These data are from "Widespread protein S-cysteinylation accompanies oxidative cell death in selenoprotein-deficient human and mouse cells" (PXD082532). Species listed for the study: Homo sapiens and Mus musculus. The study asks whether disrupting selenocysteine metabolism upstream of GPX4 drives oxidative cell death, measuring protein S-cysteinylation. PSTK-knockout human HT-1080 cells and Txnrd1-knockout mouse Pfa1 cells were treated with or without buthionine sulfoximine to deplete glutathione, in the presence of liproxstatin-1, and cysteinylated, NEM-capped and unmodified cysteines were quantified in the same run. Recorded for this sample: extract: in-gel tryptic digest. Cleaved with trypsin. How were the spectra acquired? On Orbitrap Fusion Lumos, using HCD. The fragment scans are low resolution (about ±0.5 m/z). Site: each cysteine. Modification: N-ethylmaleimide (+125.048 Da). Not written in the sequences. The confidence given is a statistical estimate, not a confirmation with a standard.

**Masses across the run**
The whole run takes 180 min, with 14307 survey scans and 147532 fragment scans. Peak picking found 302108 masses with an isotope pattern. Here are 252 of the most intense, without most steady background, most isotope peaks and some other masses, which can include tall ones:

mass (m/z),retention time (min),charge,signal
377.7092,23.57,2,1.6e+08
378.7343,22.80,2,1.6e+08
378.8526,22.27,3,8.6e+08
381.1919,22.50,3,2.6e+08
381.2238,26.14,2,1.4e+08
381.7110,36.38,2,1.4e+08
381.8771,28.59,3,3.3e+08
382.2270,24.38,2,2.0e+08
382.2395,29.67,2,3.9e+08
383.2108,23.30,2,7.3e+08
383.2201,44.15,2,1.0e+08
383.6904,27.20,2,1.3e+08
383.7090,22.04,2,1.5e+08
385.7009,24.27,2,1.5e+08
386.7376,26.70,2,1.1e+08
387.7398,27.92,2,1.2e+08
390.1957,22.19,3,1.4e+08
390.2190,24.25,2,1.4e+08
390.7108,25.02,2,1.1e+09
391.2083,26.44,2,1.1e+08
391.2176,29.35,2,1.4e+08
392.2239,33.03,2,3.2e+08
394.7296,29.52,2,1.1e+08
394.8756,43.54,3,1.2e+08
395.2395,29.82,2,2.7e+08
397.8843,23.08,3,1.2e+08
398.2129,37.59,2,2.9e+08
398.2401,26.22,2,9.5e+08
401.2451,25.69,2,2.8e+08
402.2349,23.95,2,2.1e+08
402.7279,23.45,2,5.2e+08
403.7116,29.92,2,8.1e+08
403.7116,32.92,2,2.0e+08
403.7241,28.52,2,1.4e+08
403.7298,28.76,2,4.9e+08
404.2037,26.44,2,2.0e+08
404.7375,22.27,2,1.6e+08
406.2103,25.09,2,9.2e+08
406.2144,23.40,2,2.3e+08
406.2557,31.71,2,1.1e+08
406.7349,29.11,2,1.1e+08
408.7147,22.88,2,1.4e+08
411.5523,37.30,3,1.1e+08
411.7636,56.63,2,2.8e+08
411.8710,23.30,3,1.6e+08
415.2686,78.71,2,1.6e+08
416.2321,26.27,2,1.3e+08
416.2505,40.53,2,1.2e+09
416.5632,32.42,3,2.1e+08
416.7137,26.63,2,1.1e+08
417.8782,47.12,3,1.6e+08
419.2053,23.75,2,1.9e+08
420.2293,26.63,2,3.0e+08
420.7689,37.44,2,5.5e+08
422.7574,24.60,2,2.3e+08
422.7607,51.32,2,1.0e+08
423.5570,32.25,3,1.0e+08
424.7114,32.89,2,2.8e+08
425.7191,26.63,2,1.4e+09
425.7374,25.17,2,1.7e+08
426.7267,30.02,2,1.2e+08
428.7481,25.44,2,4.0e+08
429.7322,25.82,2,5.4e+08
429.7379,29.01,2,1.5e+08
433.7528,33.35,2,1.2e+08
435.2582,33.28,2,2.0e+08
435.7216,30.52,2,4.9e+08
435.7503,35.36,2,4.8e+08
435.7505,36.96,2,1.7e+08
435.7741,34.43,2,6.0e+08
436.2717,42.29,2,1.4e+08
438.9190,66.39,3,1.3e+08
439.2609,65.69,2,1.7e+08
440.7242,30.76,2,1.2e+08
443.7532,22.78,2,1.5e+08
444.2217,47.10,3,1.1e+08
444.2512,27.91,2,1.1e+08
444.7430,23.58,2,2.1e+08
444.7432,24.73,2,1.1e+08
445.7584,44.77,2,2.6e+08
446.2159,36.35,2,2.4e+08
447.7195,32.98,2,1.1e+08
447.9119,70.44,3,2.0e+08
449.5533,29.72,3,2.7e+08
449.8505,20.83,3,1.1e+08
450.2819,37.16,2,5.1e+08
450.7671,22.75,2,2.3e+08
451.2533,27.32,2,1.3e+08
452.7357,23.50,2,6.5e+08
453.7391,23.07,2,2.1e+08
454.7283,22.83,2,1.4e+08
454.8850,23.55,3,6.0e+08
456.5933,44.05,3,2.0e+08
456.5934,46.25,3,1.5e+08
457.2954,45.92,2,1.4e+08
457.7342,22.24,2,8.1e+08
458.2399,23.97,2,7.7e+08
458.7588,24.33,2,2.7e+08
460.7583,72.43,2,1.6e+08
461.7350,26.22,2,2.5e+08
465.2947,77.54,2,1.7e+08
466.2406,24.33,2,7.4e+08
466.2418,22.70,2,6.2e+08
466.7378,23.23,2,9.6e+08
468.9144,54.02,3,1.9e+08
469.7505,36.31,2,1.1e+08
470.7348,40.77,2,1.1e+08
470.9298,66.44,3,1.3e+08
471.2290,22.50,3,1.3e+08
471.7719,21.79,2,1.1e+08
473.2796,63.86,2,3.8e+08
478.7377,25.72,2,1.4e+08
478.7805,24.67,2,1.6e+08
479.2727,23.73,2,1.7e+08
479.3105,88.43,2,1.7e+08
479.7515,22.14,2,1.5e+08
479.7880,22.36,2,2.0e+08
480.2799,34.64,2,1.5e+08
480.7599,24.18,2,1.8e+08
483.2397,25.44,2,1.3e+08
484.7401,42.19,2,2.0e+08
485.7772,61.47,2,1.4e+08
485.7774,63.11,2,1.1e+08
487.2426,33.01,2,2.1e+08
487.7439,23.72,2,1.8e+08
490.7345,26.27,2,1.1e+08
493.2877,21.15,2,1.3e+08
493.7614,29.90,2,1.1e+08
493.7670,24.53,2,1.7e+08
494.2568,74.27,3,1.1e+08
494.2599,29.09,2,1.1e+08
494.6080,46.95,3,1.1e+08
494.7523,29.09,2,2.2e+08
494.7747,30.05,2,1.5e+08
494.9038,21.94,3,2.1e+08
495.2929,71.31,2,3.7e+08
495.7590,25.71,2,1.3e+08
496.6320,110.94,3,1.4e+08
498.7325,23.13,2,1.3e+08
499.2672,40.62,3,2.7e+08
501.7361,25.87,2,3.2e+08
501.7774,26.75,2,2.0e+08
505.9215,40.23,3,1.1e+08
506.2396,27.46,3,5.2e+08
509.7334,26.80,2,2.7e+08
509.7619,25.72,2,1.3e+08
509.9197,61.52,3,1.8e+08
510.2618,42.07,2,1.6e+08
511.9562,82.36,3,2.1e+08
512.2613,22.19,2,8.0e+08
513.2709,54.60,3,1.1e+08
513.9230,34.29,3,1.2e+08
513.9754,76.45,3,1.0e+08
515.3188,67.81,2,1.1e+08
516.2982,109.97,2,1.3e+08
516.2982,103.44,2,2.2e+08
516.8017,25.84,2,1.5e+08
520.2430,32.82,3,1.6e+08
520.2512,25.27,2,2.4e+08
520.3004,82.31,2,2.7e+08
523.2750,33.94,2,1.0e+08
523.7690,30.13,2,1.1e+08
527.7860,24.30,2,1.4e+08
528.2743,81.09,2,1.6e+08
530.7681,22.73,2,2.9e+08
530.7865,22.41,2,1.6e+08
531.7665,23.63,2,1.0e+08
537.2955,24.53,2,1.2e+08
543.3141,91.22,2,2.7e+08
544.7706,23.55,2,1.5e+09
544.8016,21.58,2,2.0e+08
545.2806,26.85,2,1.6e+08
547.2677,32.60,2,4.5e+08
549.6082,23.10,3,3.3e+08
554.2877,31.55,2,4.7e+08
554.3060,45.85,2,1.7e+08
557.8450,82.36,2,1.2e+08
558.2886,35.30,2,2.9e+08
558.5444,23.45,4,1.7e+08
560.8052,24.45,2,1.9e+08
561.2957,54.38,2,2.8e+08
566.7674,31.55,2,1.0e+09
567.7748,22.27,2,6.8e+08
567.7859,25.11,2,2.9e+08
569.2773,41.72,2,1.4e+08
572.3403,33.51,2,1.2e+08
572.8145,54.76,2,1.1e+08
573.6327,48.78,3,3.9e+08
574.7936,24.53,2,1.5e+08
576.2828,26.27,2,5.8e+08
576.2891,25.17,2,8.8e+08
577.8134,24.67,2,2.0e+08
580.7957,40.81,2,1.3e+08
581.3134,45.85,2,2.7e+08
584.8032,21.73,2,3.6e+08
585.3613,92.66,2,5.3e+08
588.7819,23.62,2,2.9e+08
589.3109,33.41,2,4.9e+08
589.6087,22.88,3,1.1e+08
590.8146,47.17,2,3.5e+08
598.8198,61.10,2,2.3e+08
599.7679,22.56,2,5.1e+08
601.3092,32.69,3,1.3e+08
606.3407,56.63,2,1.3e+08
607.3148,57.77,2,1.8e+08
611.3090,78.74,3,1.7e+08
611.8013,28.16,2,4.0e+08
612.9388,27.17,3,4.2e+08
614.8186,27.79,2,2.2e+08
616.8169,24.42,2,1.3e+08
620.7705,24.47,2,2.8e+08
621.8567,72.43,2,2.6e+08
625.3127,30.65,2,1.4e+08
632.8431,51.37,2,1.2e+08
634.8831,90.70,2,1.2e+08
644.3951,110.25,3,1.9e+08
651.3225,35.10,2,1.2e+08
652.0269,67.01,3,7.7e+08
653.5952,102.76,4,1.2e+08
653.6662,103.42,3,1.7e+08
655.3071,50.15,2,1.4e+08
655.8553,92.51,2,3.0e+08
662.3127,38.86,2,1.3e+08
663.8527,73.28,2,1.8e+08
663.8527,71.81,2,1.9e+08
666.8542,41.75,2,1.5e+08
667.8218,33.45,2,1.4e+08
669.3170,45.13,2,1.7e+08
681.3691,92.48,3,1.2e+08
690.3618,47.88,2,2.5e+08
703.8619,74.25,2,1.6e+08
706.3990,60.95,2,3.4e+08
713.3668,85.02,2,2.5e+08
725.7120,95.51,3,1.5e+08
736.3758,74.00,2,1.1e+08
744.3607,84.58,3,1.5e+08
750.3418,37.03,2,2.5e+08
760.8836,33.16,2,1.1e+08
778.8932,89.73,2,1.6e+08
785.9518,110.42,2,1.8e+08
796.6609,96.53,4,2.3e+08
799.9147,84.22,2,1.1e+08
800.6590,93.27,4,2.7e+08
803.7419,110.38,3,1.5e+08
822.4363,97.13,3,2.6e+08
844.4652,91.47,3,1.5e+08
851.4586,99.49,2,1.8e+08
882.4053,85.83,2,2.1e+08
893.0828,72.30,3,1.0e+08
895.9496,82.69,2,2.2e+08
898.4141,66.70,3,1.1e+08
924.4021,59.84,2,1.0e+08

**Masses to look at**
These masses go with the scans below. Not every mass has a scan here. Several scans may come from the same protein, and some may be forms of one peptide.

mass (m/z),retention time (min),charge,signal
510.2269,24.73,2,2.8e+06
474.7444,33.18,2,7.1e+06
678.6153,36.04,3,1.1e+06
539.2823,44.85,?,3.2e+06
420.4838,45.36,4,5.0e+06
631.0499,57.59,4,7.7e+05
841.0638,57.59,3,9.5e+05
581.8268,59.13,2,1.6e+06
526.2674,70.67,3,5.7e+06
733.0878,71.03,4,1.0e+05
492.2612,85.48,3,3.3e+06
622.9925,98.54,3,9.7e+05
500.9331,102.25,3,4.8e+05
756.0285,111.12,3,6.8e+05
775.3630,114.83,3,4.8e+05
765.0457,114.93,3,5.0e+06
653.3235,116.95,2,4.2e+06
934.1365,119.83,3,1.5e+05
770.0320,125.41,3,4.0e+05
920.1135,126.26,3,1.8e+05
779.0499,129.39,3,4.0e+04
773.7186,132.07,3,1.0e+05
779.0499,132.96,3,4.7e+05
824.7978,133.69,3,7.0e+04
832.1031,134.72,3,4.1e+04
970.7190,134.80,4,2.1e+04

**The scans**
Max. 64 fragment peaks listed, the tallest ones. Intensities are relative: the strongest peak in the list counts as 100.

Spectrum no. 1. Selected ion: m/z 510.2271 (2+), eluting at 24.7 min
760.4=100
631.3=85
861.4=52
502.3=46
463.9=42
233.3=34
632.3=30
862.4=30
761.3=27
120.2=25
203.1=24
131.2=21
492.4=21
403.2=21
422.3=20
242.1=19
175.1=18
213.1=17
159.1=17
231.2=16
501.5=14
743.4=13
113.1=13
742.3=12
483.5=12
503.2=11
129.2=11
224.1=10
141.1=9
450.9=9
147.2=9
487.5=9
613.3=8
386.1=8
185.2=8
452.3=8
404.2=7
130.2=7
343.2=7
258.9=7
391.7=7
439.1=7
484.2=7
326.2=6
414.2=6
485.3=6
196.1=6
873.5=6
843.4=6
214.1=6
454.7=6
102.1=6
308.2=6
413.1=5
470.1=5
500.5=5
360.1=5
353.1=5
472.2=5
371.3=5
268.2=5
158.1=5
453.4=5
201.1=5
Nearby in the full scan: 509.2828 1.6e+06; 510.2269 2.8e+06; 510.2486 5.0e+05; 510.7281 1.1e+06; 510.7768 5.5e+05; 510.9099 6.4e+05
Candidates, best first:
1. GTTEEVCR (99%)
Explained peaks: a2 at 131.2; b2-H2O at 141.1; y1-NH3 at 158.1; b2 at 159.1; y1 at 175.1; b3-H2O at 242.1; y2-NH3 at 386.1; y2 at 403.2; y2 isotope at 404.2; y6-H2O++ at 422.3; y3-H2O at 484.2; prec-H2O++ at 501.5; y3 at 502.3; y3 isotope at 503.2; y4-H2O at 613.3; y4 at 631.3; y4 isotope at 632.3; y5-H2O at 742.3; y5-NH3 at 743.4; y5 at 760.4; y5 isotope at 761.3; y6-H2O at 843.4; y6 at 861.4; y6 isotope at 862.4

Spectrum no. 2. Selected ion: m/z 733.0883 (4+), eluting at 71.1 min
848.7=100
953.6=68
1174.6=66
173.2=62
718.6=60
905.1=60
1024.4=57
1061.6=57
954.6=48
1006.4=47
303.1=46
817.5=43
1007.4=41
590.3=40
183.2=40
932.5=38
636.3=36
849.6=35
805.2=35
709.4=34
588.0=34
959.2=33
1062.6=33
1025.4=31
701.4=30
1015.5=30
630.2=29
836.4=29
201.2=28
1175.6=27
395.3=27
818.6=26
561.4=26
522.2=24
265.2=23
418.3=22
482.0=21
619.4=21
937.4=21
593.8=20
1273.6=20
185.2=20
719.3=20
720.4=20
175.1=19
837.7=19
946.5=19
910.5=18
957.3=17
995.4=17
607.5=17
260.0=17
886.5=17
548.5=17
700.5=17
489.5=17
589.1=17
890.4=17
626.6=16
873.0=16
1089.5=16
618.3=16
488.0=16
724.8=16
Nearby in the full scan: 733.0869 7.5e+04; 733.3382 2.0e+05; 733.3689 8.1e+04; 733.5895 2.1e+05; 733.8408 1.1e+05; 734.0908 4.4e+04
Candidates, best first:
1. TVQHQDCSPLSGDYVIEDVQGDDKR (99%)
Explained peaks: a2 at 173.2; y1 at 175.1; b2-H2O at 183.2; b2 at 201.2; y2 at 303.1; y3 at 418.3; b9++ at 561.4; y10++ at 588.0; y5 at 590.3; y17+++ at 636.3; y6-H2O at 700.5; b6 at 709.4; y12++ at 719.3; y14++ at 805.2; y7 at 817.5; y7 isotope at 818.6; y15++ at 848.7; y16++ at 905.1; y8 at 932.5; b7 at 937.4; y17++ at 953.6; b8-H2O at 1006.4; b8 at 1024.4; b8 isotope at 1025.4; y9 at 1061.6; y9 isotope at 1062.6; y10 at 1174.6; y10 isotope at 1175.6; y11 at 1273.6

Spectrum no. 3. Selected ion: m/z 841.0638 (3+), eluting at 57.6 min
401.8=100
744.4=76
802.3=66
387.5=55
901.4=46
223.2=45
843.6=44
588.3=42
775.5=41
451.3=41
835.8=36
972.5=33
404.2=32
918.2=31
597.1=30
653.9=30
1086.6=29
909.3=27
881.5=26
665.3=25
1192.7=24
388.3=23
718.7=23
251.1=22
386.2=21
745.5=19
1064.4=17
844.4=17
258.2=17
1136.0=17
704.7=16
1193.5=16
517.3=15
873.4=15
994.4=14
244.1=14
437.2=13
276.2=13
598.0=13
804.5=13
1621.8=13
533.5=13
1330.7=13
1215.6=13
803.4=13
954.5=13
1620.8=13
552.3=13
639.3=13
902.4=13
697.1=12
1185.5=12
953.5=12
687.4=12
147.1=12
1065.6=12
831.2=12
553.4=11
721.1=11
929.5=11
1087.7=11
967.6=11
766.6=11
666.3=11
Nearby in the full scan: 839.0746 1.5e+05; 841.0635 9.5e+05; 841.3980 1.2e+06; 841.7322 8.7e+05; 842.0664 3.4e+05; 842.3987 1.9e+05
Candidates, best first:
1. HIDCAHVYQNENEVGVAIQEK (99%)
Explained peaks: y1 at 147.1; a2 at 223.2; b2 at 251.1; y2-H2O at 258.2; y2 at 276.2; y3-H2O at 386.2; b6++ at 401.8; y3 at 404.2; b7++ at 451.3; y4 at 517.3; y5 at 588.3; b9++ at 597.1; b10++ at 653.9; b5 or y12++ at 665.3; y6 at 687.4; y7 at 744.4; y7 isotope at 745.5; b12++ at 775.5; b6 at 802.3; b6 isotope at 803.4; y8 at 843.6; y8 isotope at 844.4; a7 at 873.4; b7 at 901.4; b7 isotope at 902.4; b15++ at 918.2; y9-H2O at 954.5; b16++ at 967.6; y9 at 972.5; b8 at 1064.4; b8 isotope at 1065.6; y10 at 1086.6; y10 isotope at 1087.7; y19++ at 1136.0; y20++ or b9 at 1192.7; y11 at 1215.6; y14 at 1620.8; y14 isotope at 1621.8

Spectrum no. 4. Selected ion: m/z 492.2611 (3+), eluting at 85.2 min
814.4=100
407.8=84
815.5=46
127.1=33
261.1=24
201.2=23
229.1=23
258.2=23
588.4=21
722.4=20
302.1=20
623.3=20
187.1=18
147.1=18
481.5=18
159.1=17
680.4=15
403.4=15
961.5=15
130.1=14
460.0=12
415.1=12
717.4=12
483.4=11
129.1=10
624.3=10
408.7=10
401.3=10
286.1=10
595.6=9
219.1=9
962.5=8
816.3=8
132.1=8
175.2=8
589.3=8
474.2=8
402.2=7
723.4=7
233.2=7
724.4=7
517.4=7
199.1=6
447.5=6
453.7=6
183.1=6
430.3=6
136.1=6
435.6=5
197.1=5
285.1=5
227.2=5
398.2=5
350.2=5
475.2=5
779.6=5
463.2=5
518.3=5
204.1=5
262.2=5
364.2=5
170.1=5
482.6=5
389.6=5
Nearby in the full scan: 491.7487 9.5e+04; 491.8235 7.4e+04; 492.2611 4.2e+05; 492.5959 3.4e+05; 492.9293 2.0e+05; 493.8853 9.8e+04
Candidates, best first:
1. VWDLFPEADKVR (99%)
Explained peaks: imm. W at 159.1; y1 at 175.2; a2 at 258.2; b2 at 286.1; b3 at 401.3; y7++ at 407.8; y8++ at 481.5; y4 at 517.4; y5 at 588.4; y5 isotope at 589.3; y10++ at 595.6; y6 at 717.4; y7 at 814.4; y7 isotope at 815.5; y8 at 961.5; y8 isotope at 962.5

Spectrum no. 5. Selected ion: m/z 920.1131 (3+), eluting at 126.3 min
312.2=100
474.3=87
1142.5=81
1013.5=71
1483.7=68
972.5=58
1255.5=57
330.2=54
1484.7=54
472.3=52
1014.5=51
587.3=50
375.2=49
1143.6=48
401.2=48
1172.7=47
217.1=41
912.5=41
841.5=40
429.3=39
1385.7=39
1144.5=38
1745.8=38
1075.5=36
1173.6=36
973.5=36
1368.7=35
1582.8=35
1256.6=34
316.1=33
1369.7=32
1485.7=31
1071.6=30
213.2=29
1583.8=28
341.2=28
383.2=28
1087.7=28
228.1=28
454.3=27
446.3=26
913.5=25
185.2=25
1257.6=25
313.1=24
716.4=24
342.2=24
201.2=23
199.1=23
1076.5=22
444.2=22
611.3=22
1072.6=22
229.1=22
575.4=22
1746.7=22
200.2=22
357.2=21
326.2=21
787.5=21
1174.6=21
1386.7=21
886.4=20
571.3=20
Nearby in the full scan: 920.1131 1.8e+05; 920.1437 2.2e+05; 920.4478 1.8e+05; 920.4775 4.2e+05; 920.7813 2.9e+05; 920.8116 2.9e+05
Candidates, best first:
1. DTLAAISEVLYVDLLEGDTECHAR (99%)
Explained peaks: b2-H2O at 199.1; b4++ at 201.2; b2 at 217.1; y2-H2O at 228.1; b3-H2O at 312.2; b3 at 330.2; y3 at 383.2; b4 at 401.2; a5 at 444.2; b5-H2O at 454.3; b5 at 472.3; y4 at 611.3; y6 at 841.5; y8 at 1013.5; y8 isotope at 1014.5; y18++ at 1087.7; y9 at 1142.5; y9 isotope at 1143.6; y10 at 1255.5; y10 isotope at 1256.6; y11 at 1368.7; y11 isotope at 1369.7; y12 at 1483.7; y12 isotope at 1484.7; y13 at 1582.8; y13 isotope at 1583.8; y14 at 1745.8; y14 isotope at 1746.7

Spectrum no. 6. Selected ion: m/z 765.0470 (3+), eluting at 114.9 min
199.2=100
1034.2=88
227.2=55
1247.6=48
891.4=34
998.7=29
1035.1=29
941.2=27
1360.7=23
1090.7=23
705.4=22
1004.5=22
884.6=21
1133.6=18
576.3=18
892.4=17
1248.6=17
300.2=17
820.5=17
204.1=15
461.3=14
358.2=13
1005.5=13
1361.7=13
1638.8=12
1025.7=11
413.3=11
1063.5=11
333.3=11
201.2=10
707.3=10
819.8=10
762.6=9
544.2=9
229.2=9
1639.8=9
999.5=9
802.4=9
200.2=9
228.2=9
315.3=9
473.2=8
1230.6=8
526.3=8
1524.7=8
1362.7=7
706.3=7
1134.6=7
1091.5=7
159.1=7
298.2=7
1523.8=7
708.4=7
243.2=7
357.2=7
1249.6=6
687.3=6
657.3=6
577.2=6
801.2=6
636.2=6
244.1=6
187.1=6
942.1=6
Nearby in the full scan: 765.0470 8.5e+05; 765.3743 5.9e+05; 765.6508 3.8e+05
Candidates, best first:
1. ILADLEDYLNELWEDKEGK (99%)
Explained peaks: imm. W at 159.1; y2-NH3 at 187.1; a2 at 199.2; y2 at 204.1; b2 at 227.2; b3 at 298.2; y3 at 333.3; b4 at 413.3; y4 at 461.3; b5 at 526.3; y5 at 576.3; y5 isotope at 577.2; b11-H2O++ at 636.2; y6-H2O at 687.3; y6 at 705.4; y6 isotope at 706.3; y12++ at 762.6; y13++ at 819.8; y14++ at 884.6; y7 at 891.4; y7 isotope at 892.4; y15++ at 941.2; y16++ at 998.7; y8 at 1004.5; y8 isotope at 1005.5; y17++ at 1034.2; y18++ at 1090.7; y9 at 1133.6; y9 isotope at 1134.6; y10-NH3 at 1230.6; y10 at 1247.6; y10 isotope at 1248.6; y11 at 1360.7; y11 isotope at 1361.7; y12 at 1523.8; y12 isotope at 1524.7; y13 at 1638.8; y13 isotope at 1639.8

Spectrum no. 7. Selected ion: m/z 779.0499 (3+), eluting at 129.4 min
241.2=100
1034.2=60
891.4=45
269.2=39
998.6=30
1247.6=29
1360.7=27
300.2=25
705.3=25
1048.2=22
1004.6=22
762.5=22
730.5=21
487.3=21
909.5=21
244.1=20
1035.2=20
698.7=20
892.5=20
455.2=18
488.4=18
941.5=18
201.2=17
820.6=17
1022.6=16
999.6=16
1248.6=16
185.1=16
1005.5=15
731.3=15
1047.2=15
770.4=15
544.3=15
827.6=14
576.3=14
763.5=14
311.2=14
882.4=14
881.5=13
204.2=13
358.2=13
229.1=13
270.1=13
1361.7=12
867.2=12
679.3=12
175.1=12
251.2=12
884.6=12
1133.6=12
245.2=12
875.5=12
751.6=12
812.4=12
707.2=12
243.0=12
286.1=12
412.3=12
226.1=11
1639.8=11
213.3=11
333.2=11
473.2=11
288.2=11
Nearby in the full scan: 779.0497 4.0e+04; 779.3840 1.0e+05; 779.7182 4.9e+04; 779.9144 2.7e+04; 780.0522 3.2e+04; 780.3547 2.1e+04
Compared with scan 6, this peptide measures about 42.01 Da heavier. Recurring here: that scan's y8, y9, y10, y11, y12++, y14++, y16++ and y17++. Moved by the same mass: that scan's b2 to 269.2, b4 to 455.2.
Candidates, best first:
1. [Acetyl]-ILADLEDYLNELWEDKEGK (75%)
Explained peaks: y2 at 204.2; a2 at 241.2; b2-H2O at 251.2; b2 at 269.2; y3 at 333.2; b4 at 455.2; y5 at 576.3; b6-H2O at 679.3; y6 at 705.3; y12++ at 762.5; b7 at 812.4; y14-H2O++ at 875.5; y14++ at 884.6; y7 at 891.4; y7 isotope at 892.5; y16++ at 998.6; y8 at 1004.6; y8 isotope at 1005.5; y17++ at 1034.2; y9 at 1133.6; y10 at 1247.6; y10 isotope at 1248.6; y11 at 1360.7; y11 isotope at 1361.7

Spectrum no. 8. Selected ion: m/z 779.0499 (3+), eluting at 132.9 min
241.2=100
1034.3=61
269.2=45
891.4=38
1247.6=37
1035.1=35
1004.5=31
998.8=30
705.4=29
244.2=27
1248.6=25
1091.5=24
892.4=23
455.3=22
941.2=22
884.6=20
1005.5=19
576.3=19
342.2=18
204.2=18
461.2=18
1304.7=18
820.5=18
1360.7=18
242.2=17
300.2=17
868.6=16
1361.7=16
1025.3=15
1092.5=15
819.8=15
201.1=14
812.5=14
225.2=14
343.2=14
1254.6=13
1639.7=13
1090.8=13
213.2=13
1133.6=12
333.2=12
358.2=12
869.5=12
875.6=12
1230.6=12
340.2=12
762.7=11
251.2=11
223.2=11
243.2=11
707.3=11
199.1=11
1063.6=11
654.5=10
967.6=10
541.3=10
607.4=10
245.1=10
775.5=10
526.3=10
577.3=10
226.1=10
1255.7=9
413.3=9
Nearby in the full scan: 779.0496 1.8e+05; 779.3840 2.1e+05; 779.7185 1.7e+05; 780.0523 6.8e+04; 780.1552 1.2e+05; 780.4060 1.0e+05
Against scan 6, this peptide measures about 42.01 Da heavier. The peaks in common include scan 6's y11, y12++, y13++, y14++, y15++, y16++, y17++ and y18++. Shifted by that mass: scan 6's b2 to 269.2, b3 to 340.2, b4 to 455.3.
Candidates, best first:
1. [Acetyl]-ILADLEDYLNELWEDKEGK (70%)
Explained peaks: y2 at 204.2; a2 at 241.2; b2-H2O at 251.2; b2 at 269.2; y3 at 333.2; b3 at 340.2; b4 at 455.3; y4 at 461.2; y5 at 576.3; y5 isotope at 577.3; y6 at 705.4; y12++ at 762.7; b7 at 812.5; y13++ at 819.8; y14-H2O++ at 875.6; y14++ at 884.6; y7 at 891.4; y7 isotope at 892.4; y15++ at 941.2; y16++ at 998.8; y8 at 1004.5; y8 isotope at 1005.5; y17++ at 1034.3; y18++ at 1090.8; y9 at 1133.6; y10-NH3 at 1230.6; y10 at 1247.6; y10 isotope at 1248.6; y11 at 1360.7; y11 isotope at 1361.7

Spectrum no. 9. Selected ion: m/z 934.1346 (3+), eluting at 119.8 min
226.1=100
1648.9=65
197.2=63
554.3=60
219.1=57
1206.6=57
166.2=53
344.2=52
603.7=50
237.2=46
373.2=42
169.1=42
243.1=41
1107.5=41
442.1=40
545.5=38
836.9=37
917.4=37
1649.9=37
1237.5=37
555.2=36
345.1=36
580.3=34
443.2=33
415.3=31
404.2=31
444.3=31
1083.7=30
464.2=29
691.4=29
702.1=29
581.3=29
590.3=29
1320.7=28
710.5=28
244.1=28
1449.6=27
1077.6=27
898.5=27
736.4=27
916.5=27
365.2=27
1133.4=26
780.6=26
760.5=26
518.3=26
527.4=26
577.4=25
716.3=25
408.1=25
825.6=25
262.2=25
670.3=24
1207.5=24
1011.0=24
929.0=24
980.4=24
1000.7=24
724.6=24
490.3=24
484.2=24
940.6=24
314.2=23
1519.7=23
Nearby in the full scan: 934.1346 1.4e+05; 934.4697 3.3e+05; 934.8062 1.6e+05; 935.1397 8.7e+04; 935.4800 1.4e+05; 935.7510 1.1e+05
Candidates, best first:
1. VHQVANSQDQVLEAEPQFSLPVFAF (99%)
Explained peaks: y1 at 166.2; y2-H2O or b2-H2O at 219.1; y2 or b2 at 237.2; b3 at 365.2; b4 at 464.2; b9++ at 490.3; b5-NH3 at 518.3; b10++ at 554.3; y5 at 580.3; b11++ at 603.7; b13-NH3++ or b13-H2O++ at 716.3; b7 at 736.4; b14++ at 760.5; y7 at 780.6; b18++ at 1011.0; b10 at 1107.5; b11 at 1206.6; b11 isotope at 1207.5; b14 at 1519.7; b15 at 1648.9; b15 isotope at 1649.9

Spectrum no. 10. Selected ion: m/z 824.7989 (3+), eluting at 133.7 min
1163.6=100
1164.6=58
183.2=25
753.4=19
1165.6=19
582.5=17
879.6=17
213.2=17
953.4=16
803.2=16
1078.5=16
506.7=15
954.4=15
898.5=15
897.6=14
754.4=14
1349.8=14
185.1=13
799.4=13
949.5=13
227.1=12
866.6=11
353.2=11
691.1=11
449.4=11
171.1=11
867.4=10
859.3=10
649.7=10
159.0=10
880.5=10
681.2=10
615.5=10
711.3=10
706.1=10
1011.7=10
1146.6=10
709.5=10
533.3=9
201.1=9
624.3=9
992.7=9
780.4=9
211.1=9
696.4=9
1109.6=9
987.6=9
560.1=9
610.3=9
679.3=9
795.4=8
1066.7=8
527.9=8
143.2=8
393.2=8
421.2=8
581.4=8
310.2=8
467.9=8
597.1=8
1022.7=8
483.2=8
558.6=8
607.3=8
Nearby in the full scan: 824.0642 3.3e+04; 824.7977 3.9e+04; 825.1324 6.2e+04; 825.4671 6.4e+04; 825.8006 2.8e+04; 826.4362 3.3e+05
Candidates, best first:
1. IVTVNSILGIISVPLSIGYCASK (90%)
Explained peaks: a2 at 185.1; b2 at 213.2; y4 at 533.3; y10++ at 582.5; b12-H2O++ at 597.1; y5-NH3 at 679.3; y5 at 696.4; b7-H2O at 709.5; y6 at 753.4; y7 at 866.6; b9-H2O at 879.6; b9-H2O isotope at 880.5; b9 at 897.6; y8 at 953.4; b10-H2O at 992.7; y9 at 1066.7; y10-NH3 at 1146.6; y10 at 1163.6; y10 isotope at 1164.6; y12 at 1349.8

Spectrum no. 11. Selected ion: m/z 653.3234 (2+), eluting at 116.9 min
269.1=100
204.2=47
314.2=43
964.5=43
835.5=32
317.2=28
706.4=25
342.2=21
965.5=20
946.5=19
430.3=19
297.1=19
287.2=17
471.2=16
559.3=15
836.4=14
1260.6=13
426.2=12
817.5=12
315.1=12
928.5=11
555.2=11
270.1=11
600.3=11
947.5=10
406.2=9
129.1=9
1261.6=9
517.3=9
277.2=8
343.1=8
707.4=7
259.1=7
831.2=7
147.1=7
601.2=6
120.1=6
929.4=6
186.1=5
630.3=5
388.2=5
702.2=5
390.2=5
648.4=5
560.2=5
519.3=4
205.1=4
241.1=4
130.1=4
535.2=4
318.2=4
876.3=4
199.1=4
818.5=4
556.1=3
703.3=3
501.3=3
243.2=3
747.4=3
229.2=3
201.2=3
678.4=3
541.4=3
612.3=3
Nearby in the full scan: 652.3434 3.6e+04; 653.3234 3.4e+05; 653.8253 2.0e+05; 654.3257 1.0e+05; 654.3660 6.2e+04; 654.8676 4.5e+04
Candidates, best first:
1. CLEEFELLGK (99%)
Explained peaks: imm. F at 120.1; y1-H2O at 129.1; y1 at 147.1; y2-H2O at 186.1; a1 at 201.2; y2 at 204.2; a2 at 314.2; y3 at 317.2; b2 at 342.2; y4 at 430.3; b3 at 471.2; y5-H2O at 541.4; y5 at 559.3; y5 isotope at 560.2; b4 at 600.3; y6 at 706.4; y6 isotope at 707.4; b5 at 747.4; y7-H2O at 817.5; y7 at 835.5; y7 isotope at 836.4; b6 at 876.3; y8-H2O at 946.5; y8 at 964.5; y8 isotope at 965.5

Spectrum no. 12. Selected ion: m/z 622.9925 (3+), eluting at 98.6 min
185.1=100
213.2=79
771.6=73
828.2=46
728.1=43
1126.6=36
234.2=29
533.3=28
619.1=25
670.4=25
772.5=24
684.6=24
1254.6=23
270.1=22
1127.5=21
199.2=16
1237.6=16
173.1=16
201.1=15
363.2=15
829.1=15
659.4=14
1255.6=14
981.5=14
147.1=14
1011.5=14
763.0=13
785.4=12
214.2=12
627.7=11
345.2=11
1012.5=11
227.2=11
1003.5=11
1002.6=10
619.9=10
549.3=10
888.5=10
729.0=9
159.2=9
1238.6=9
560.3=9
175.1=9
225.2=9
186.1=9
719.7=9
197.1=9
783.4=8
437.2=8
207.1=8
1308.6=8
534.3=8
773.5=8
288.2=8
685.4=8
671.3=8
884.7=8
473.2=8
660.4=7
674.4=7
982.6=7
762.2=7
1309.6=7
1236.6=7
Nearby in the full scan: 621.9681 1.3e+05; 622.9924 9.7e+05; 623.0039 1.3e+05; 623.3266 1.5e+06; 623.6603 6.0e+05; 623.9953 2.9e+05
Candidates, best first:
1. VLISSLQDCLHGIESK (99%)
Explained peaks: y1 at 147.1; a2 at 185.1; b2 at 213.2; y2 at 234.2; y3-H2O at 345.2; y3 at 363.2; y5 at 533.3; y5 isotope at 534.3; y10++ at 627.7; y6 at 670.4; y6 isotope at 671.3; y11++ at 684.6; y12++ at 728.1; y13++ at 771.6; y7 at 783.4; y14++ at 828.2; y15++ at 884.7; y8 at 1011.5; y8 isotope at 1012.5; y9 at 1126.6; y9 isotope at 1127.5; y10-H2O at 1236.6; y10-NH3 at 1237.6; y10-NH3 isotope at 1238.6; y10 at 1254.6; y10 isotope at 1255.6

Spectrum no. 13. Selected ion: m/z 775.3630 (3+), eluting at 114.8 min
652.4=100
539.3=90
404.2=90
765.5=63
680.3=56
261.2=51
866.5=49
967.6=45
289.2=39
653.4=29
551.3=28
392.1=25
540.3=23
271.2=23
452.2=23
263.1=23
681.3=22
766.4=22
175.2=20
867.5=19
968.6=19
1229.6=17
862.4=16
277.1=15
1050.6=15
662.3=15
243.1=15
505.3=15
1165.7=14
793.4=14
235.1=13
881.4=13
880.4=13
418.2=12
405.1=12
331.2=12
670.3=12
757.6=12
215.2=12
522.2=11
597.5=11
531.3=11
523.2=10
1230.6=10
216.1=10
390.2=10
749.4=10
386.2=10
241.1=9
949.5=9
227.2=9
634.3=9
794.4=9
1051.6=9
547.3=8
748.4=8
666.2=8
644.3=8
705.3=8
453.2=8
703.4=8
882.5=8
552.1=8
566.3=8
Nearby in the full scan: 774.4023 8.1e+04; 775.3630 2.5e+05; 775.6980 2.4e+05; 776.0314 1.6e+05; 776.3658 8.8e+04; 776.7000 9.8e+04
Candidates, best first:
1. [Acetyl]-VFDFELSSQDM[Oxidation]TTLLSYNR (85%)
Explained peaks: y1 at 175.2; a2 at 261.2; b2-H2O or y2-H2O at 271.2; y2 or b2 at 289.2; b3-H2O at 386.2; b3 at 404.2; b3 isotope at 405.1; y3 at 452.2; y3 isotope at 453.2; y4 at 539.3; y4 isotope at 540.3; b4 at 551.3; b4 isotope at 552.1; y5-H2O at 634.3; y5 at 652.4; y5 isotope at 653.4; b5-H2O at 662.3; b11-H2O++ or y11-H2O++ at 670.3; b5 at 680.3; b5 isotope at 681.3; y6-NH3 at 748.4; y6 at 765.5; b6 at 793.4; b6 isotope at 794.4; b7-H2O at 862.4; y7 at 866.5; y7 isotope at 867.5; b7 at 880.4; y8-H2O or b8-H2O at 949.5; y8 at 967.6; y8 isotope at 968.6; y10 at 1229.6; y10 isotope at 1230.6

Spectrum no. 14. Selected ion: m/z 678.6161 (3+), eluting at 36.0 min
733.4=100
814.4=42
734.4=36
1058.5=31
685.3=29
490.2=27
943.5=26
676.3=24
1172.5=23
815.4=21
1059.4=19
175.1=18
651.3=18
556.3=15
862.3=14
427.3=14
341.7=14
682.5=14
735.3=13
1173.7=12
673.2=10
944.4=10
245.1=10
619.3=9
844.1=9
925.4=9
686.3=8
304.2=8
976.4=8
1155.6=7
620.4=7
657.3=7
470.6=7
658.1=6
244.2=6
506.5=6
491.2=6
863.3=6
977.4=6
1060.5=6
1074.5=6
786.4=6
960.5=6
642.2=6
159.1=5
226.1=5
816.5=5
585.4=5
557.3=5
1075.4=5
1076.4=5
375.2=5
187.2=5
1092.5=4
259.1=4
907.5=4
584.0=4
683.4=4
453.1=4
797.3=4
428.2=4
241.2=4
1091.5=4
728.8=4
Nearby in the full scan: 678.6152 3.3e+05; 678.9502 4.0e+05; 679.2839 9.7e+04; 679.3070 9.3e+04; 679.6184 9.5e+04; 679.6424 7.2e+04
Candidates, best first:
1. [Acetyl]-RLDEEEEDNEGGEWER (70%)
Explained peaks: imm. W at 159.1; y1 at 175.1; y2 at 304.2; b3 at 427.3; b3 isotope at 428.2; y3 at 490.2; y3 isotope at 491.2; b4 at 556.3; b4 isotope at 557.3; y4 at 619.3; b10-H2O++ at 642.2; b10++ at 651.3; a5 at 657.3; y5 at 676.3; b5 at 685.3; b5 isotope at 686.3; y6 at 733.4; y6 isotope at 734.4; b6-NH3 at 797.3; b6 at 814.4; b6 isotope at 815.4; y7 at 862.3; y7 isotope at 863.3; b7-H2O at 925.4; b7 at 943.5; b7 isotope at 944.4; y8 at 976.4; y8 isotope at 977.4; b8 at 1058.5; b8 isotope at 1059.4; y9 at 1091.5; b9 at 1172.5; b9 isotope at 1173.7

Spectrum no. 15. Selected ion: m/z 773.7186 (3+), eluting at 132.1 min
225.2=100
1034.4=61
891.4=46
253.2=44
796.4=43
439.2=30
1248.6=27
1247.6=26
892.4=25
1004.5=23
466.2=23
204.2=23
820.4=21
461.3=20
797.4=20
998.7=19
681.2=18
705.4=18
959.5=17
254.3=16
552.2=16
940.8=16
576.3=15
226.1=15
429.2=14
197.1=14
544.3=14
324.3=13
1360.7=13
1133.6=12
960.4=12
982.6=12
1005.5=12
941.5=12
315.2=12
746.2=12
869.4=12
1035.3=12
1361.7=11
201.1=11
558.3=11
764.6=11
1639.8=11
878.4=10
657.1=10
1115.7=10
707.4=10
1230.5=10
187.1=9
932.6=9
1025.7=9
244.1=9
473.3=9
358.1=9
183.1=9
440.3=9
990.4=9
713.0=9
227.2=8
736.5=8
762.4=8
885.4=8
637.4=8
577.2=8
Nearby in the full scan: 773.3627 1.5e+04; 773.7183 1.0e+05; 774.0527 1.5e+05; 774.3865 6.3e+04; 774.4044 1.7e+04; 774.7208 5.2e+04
Relative to scan 6, this peptide measures about 26.01 Da heavier. Recurring here: that scan's y7, y8, y9, y10, y11, y12++, y16++ and y17++. Shifted by that mass: that scan's b2 to 253.2, b3 to 324.3, b4 to 439.2.
Candidates, best first:
1. [Delta:H(2)C(2)]-ILADLEDYLNELWEDKEGK (90%)
Explained peaks: y2-NH3 at 187.1; y2 at 204.2; a2 at 225.2; b2 at 253.2; y3-H2O at 315.2; b3 at 324.3; b4 at 439.2; b4 isotope at 440.3; y4 at 461.3; y5-H2O or y9-H2O++ at 558.3; y5 at 576.3; b6 or y11++ at 681.2; y6 at 705.4; y12++ at 762.4; b7 at 796.4; b7 isotope at 797.4; y13++ at 820.4; y7 at 891.4; y7 isotope at 892.4; b8 at 959.5; b8 isotope at 960.4; y16++ at 998.7; y8 at 1004.5; y8 isotope at 1005.5; y17++ at 1034.4; y9 at 1133.6; y10-NH3 at 1230.5; y10 at 1247.6; y11 at 1360.7; y11 isotope at 1361.7

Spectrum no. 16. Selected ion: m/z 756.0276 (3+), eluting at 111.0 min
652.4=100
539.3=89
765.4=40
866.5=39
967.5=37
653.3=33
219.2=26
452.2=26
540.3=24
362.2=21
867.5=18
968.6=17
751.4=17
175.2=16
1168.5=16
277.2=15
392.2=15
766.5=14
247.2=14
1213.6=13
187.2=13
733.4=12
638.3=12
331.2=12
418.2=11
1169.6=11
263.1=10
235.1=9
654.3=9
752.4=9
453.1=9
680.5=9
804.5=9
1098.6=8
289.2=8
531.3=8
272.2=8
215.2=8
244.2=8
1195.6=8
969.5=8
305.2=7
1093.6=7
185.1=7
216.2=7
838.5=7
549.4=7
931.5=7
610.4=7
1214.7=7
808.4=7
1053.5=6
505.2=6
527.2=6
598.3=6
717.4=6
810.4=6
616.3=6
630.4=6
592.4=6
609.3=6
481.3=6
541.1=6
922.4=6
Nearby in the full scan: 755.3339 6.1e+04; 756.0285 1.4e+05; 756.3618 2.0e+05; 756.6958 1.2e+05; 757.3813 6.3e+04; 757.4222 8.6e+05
Compared with scan 13, this peptide measures about 58.01 Da lighter. The peaks in common include that scan's y1, y3, y4, y5, y6, y7 and y8.
Candidates, best first:
1. VFDFELSSQDMTTLLSYNR (99%)
Explained peaks: y1 at 175.2; a2 at 219.2; b2 at 247.2; y2-NH3 at 272.2; y2 at 289.2; b3 at 362.2; y3 at 452.2; y3 isotope at 453.1; a4 at 481.3; b9++ at 527.2; y4 at 539.3; y4 isotope at 540.3; y10-H2O++ at 598.3; a5 at 610.4; b5 at 638.3; y5 at 652.4; y5 isotope at 653.3; b6-H2O at 733.4; b6 or b13++ at 751.4; y6 at 765.4; y6 isotope at 766.5; a7 at 810.4; b7 at 838.5; y7 at 866.5; y7 isotope at 867.5; y8 at 967.5; y8 isotope at 968.6; b9 at 1053.5; y9 at 1098.6; b10 at 1168.5; b10 isotope at 1169.6; y10-H2O at 1195.6; y10 at 1213.6; y10 isotope at 1214.7

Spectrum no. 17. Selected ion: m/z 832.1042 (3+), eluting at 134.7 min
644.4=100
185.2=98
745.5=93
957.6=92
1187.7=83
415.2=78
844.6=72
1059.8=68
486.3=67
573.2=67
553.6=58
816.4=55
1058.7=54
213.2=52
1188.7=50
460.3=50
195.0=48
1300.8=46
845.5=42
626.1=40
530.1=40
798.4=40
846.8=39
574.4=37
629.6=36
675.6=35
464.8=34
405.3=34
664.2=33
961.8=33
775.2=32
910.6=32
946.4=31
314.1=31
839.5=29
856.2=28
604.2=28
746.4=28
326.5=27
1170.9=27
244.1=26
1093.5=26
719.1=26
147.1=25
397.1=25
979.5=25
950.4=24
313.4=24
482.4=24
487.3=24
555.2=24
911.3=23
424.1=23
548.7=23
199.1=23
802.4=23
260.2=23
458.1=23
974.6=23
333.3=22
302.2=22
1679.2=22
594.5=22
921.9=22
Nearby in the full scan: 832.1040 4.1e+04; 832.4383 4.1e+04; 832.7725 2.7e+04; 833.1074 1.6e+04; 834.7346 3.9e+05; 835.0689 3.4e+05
Candidates, best first:
1. [Acetyl]-AVSDASAGDYGSAIETLVTAISLIK (75%)
Explained peaks: y1 at 147.1; a2 at 185.2; b2 at 213.2; y2 at 260.2; b4-H2O at 397.1; b4 at 415.2; y4 at 460.3; b5 at 486.3; b5 isotope at 487.3; y10++ at 530.1; b6-H2O at 555.2; b6 at 573.2; y11++ at 594.5; y6 or b7 at 644.4; b15++ at 719.1; y7 at 745.5; y7 isotope at 746.4; b9-H2O at 798.4; b9 at 816.4; y8 at 844.6; y8 isotope at 845.5; y9 at 957.6; y19++ or b20++ at 961.8; b10 at 979.5; y10 at 1058.7; y11 at 1187.7; y11 isotope at 1188.7; y12 at 1300.8

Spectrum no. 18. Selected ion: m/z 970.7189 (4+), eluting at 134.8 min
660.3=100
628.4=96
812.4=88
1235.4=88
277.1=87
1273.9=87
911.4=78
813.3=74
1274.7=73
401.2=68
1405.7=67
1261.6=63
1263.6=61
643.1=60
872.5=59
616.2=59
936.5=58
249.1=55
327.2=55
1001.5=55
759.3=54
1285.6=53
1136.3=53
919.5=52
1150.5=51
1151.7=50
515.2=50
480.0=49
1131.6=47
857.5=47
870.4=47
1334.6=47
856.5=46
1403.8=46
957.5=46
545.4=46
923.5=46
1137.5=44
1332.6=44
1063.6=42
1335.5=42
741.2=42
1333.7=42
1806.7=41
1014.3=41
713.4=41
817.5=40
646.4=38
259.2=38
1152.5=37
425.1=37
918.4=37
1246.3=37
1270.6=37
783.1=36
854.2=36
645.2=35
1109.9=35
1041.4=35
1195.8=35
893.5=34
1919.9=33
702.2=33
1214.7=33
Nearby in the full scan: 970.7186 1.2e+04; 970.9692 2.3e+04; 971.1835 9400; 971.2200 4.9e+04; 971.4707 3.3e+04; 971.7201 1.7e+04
Candidates, best first:
1. EFFPLDESGNVVPSDTNILDTWAAMEELVDEGLVK (90%)
Explained peaks: a2 at 249.1; b2 at 277.1; y5 at 545.4; b5-H2O at 616.2; y6 at 660.3; y7 at 759.3; y8 at 872.5; y9 at 1001.5; b11 at 1235.4; y11 at 1261.6; y23++ at 1273.9; y12 at 1332.6; y12 isotope at 1333.7; b12 at 1334.6; b12 isotope at 1335.5; y13 at 1403.8

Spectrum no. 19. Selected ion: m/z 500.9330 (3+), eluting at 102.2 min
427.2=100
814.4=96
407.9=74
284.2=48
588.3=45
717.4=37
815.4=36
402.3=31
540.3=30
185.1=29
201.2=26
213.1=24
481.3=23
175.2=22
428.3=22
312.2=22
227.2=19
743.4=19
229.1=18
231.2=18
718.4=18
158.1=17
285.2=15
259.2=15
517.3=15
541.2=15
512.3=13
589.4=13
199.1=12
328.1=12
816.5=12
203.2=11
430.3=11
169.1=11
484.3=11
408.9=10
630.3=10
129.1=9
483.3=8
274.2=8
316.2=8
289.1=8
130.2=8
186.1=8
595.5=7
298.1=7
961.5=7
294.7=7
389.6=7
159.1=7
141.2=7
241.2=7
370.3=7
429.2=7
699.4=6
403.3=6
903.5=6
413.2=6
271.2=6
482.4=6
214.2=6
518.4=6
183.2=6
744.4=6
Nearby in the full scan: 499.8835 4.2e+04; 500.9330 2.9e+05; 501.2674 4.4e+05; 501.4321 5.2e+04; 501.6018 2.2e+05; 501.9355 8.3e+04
Against scan 4, the neutral mass is about 26.02 Da heavier. Recurring here: scan 4's y4, y5, y6, y7, y7++, y8, y8++ and y10++. Moved by the same mass: that scan's b2 to 312.2, b3 to 427.2.
Candidates, best first:
1. [Delta:H(2)C(2)]-VWDLFPEADKVR (90%)
Explained peaks: y1-NH3 at 158.1; y1 at 175.2; y4++ at 259.2; y2 at 274.2; a2 at 284.2; y5++ at 294.7; b2 at 312.2; y3 at 402.3; y3 isotope at 403.3; y7++ at 407.9; b3 at 427.2; b3 isotope at 428.3; y8++ at 481.3; a4 at 512.3; y4 at 517.3; y4 isotope at 518.4; b4 at 540.3; b4 isotope at 541.2; y5 at 588.3; y5 isotope at 589.4; y10++ at 595.5; y6-H2O at 699.4; y6 at 717.4; y6 isotope at 718.4; y7 at 814.4; y7 isotope at 815.4; y8 at 961.5

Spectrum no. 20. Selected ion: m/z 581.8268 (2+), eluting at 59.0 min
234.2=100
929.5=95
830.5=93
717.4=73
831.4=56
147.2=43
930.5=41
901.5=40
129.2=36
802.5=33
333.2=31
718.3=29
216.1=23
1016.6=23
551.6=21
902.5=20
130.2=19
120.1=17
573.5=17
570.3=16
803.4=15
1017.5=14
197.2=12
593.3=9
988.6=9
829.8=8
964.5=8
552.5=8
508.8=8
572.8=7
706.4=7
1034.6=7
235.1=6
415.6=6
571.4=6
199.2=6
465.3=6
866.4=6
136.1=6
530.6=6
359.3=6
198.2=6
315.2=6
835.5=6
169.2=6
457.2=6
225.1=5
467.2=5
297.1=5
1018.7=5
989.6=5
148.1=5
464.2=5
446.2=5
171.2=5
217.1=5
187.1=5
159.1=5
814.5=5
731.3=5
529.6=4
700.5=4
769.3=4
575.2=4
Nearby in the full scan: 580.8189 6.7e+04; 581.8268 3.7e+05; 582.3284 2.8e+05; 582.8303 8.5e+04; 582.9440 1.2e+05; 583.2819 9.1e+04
Candidates, best first:
1. [Acetyl]-REELFIVSK (80%)
Explained peaks: imm. F at 120.1; y1-H2O at 129.2; y1 at 147.2; a1 at 171.2; b1 at 199.2; y2-H2O at 216.1; y2 at 234.2; y3-H2O at 315.2; y3 at 333.2; y4 at 446.2; b3 at 457.2; b4 at 570.3; b4 isotope at 571.4; prec-H2O++ at 572.8; y5 at 593.3; y6 at 706.4; b5 at 717.4; b5 isotope at 718.3; b6 at 830.5; b6 isotope at 831.4; y7 at 835.5; b7 at 929.5; b7 isotope at 930.5; y8 at 964.5; a8 at 988.6; b8 at 1016.6; b8 isotope at 1017.5

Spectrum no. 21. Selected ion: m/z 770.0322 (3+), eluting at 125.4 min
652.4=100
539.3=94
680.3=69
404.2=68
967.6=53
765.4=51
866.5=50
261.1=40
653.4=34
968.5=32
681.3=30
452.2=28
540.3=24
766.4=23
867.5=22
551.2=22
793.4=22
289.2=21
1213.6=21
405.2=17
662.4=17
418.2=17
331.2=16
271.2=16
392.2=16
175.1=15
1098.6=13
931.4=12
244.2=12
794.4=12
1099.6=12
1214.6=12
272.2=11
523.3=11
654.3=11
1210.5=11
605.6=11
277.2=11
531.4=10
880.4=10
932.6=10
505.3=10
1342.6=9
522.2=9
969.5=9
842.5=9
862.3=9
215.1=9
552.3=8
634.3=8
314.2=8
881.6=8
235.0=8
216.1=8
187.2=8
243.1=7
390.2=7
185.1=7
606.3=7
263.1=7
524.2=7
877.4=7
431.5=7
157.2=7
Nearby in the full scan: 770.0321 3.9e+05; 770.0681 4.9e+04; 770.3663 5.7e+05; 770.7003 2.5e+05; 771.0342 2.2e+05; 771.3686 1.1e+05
Relative to scan 13, the neutral mass is about 15.99 Da lighter. The peaks in common include that scan's b7, y1, y3, y4, y5, y6, y7 and y8. Shifted by that mass: scan 13's y10 to 1213.6.
Candidates, best first:
1. [Acetyl]-VFDFELSSQDMTTLLSYNR (85%)
Explained peaks: y1-H2O at 157.2; y1 at 175.1; a2 at 261.1; b2-H2O or y2-H2O at 271.2; y2 or b2 at 289.2; b3 at 404.2; b3 isotope at 405.2; y3 at 452.2; y4-NH3 at 522.2; a4 at 523.3; y4 at 539.3; y4 isotope at 540.3; b4 at 551.2; b4 isotope at 552.3; y5-H2O at 634.3; y5 at 652.4; y5 isotope at 653.4; b5 at 680.3; b5 isotope at 681.3; y6 at 765.4; y6 isotope at 766.4; b6 at 793.4; b6 isotope at 794.4; y7 at 866.5; y7 isotope at 867.5; b7 at 880.4; y8 at 967.6; y8 isotope at 968.5; y9 at 1098.6; y9 isotope at 1099.6; b10 at 1210.5; y10 at 1213.6; y10 isotope at 1214.6

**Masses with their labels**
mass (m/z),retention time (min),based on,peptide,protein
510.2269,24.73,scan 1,GTTEEVCR,EIF3C (or a close relative)
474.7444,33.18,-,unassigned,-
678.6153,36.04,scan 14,[Acetyl]-RLDEEEEDNEGGEWER (uncertain),"EIF3C, if the peptide is right"
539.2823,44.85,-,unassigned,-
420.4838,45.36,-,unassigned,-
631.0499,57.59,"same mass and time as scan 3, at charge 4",HIDCAHVYQNENEVGVAIQEK,AKR1B1
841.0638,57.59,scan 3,HIDCAHVYQNENEVGVAIQEK,AKR1B1
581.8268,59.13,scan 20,[Acetyl]-REELFIVSK (uncertain),"AKR1B1, if the peptide is right"
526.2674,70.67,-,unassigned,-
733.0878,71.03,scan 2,TVQHQDCSPLSGDYVIEDVQGDDKR,METTL13
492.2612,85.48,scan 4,VWDLFPEADKVR,EIF3C (or a close relative)
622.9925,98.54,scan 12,VLISSLQDCLHGIESK,CPSF6
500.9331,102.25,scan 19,[Delta:H(2)C(2)]-VWDLFPEADKVR,EIF3C (or a close relative)
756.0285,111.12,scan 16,VFDFELSSQDMTTLLSYNR,AKR1B1
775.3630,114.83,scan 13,[Acetyl]-VFDFELSSQDM[Oxidation]TTLLSYNR,AKR1B1
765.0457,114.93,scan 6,ILADLEDYLNELWEDKEGK,EIF3C (or a close relative)
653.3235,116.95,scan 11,CLEEFELLGK,EIF3C (or a close relative)
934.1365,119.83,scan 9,VHQVANSQDQVLEAEPQFSLPVFAF,METTL13
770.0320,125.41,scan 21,[Acetyl]-VFDFELSSQDMTTLLSYNR,AKR1B1
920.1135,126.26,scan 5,DTLAAISEVLYVDLLEGDTECHAR,LARP7
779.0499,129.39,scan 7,[Acetyl]-ILADLEDYLNELWEDKEGK (uncertain),"EIF3C (or a close relative), if the peptide is right"
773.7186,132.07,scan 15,[Delta:H(2)C(2)]-ILADLEDYLNELWEDKEGK,EIF3C (or a close relative)
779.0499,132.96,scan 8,[Acetyl]-ILADLEDYLNELWEDKEGK (uncertain),"EIF3C (or a close relative), if the peptide is right"
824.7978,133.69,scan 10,IVTVNSILGIISVPLSIGYCASK,DHRS7
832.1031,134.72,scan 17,[Acetyl]-AVSDASAGDYGSAIETLVTAISLIK (uncertain),"CPSF6, if the peptide is right"
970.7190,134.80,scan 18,EFFPLDESGNVVPSDTNILDTWAAMEELVDEGLVK,AKR1B1

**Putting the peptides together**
- Scans 1, 4, 6, 11, 15 and 19: 4 peptides of Eukaryotic translation initiation factor 3 subunit C (EIF3C, Q99613, Homo sapiens). These scans cover residues 79-88, 109-127, 494-501 and 765-776 of its 913 residues. Each could also come from a close relative. Scans 7, 8 and 14 may belong here too.
- Scans 2 and 9: 2 peptides of eEF1A lysine and N-terminal methyltransferase (METTL13, Q8N6R0, Homo sapiens). These scans cover residues 183-207 and 385-409 of its 699 residues.
- Scans 3, 13, 16, 18 and 21: 3 peptides of Aldo-keto reductase family 1 member B1 (AKR1B1, P15121, Homo sapiens). These scans cover residues 42-62, 121-155 and 276-294 of its 316 residues. Scan 20 may belong here too.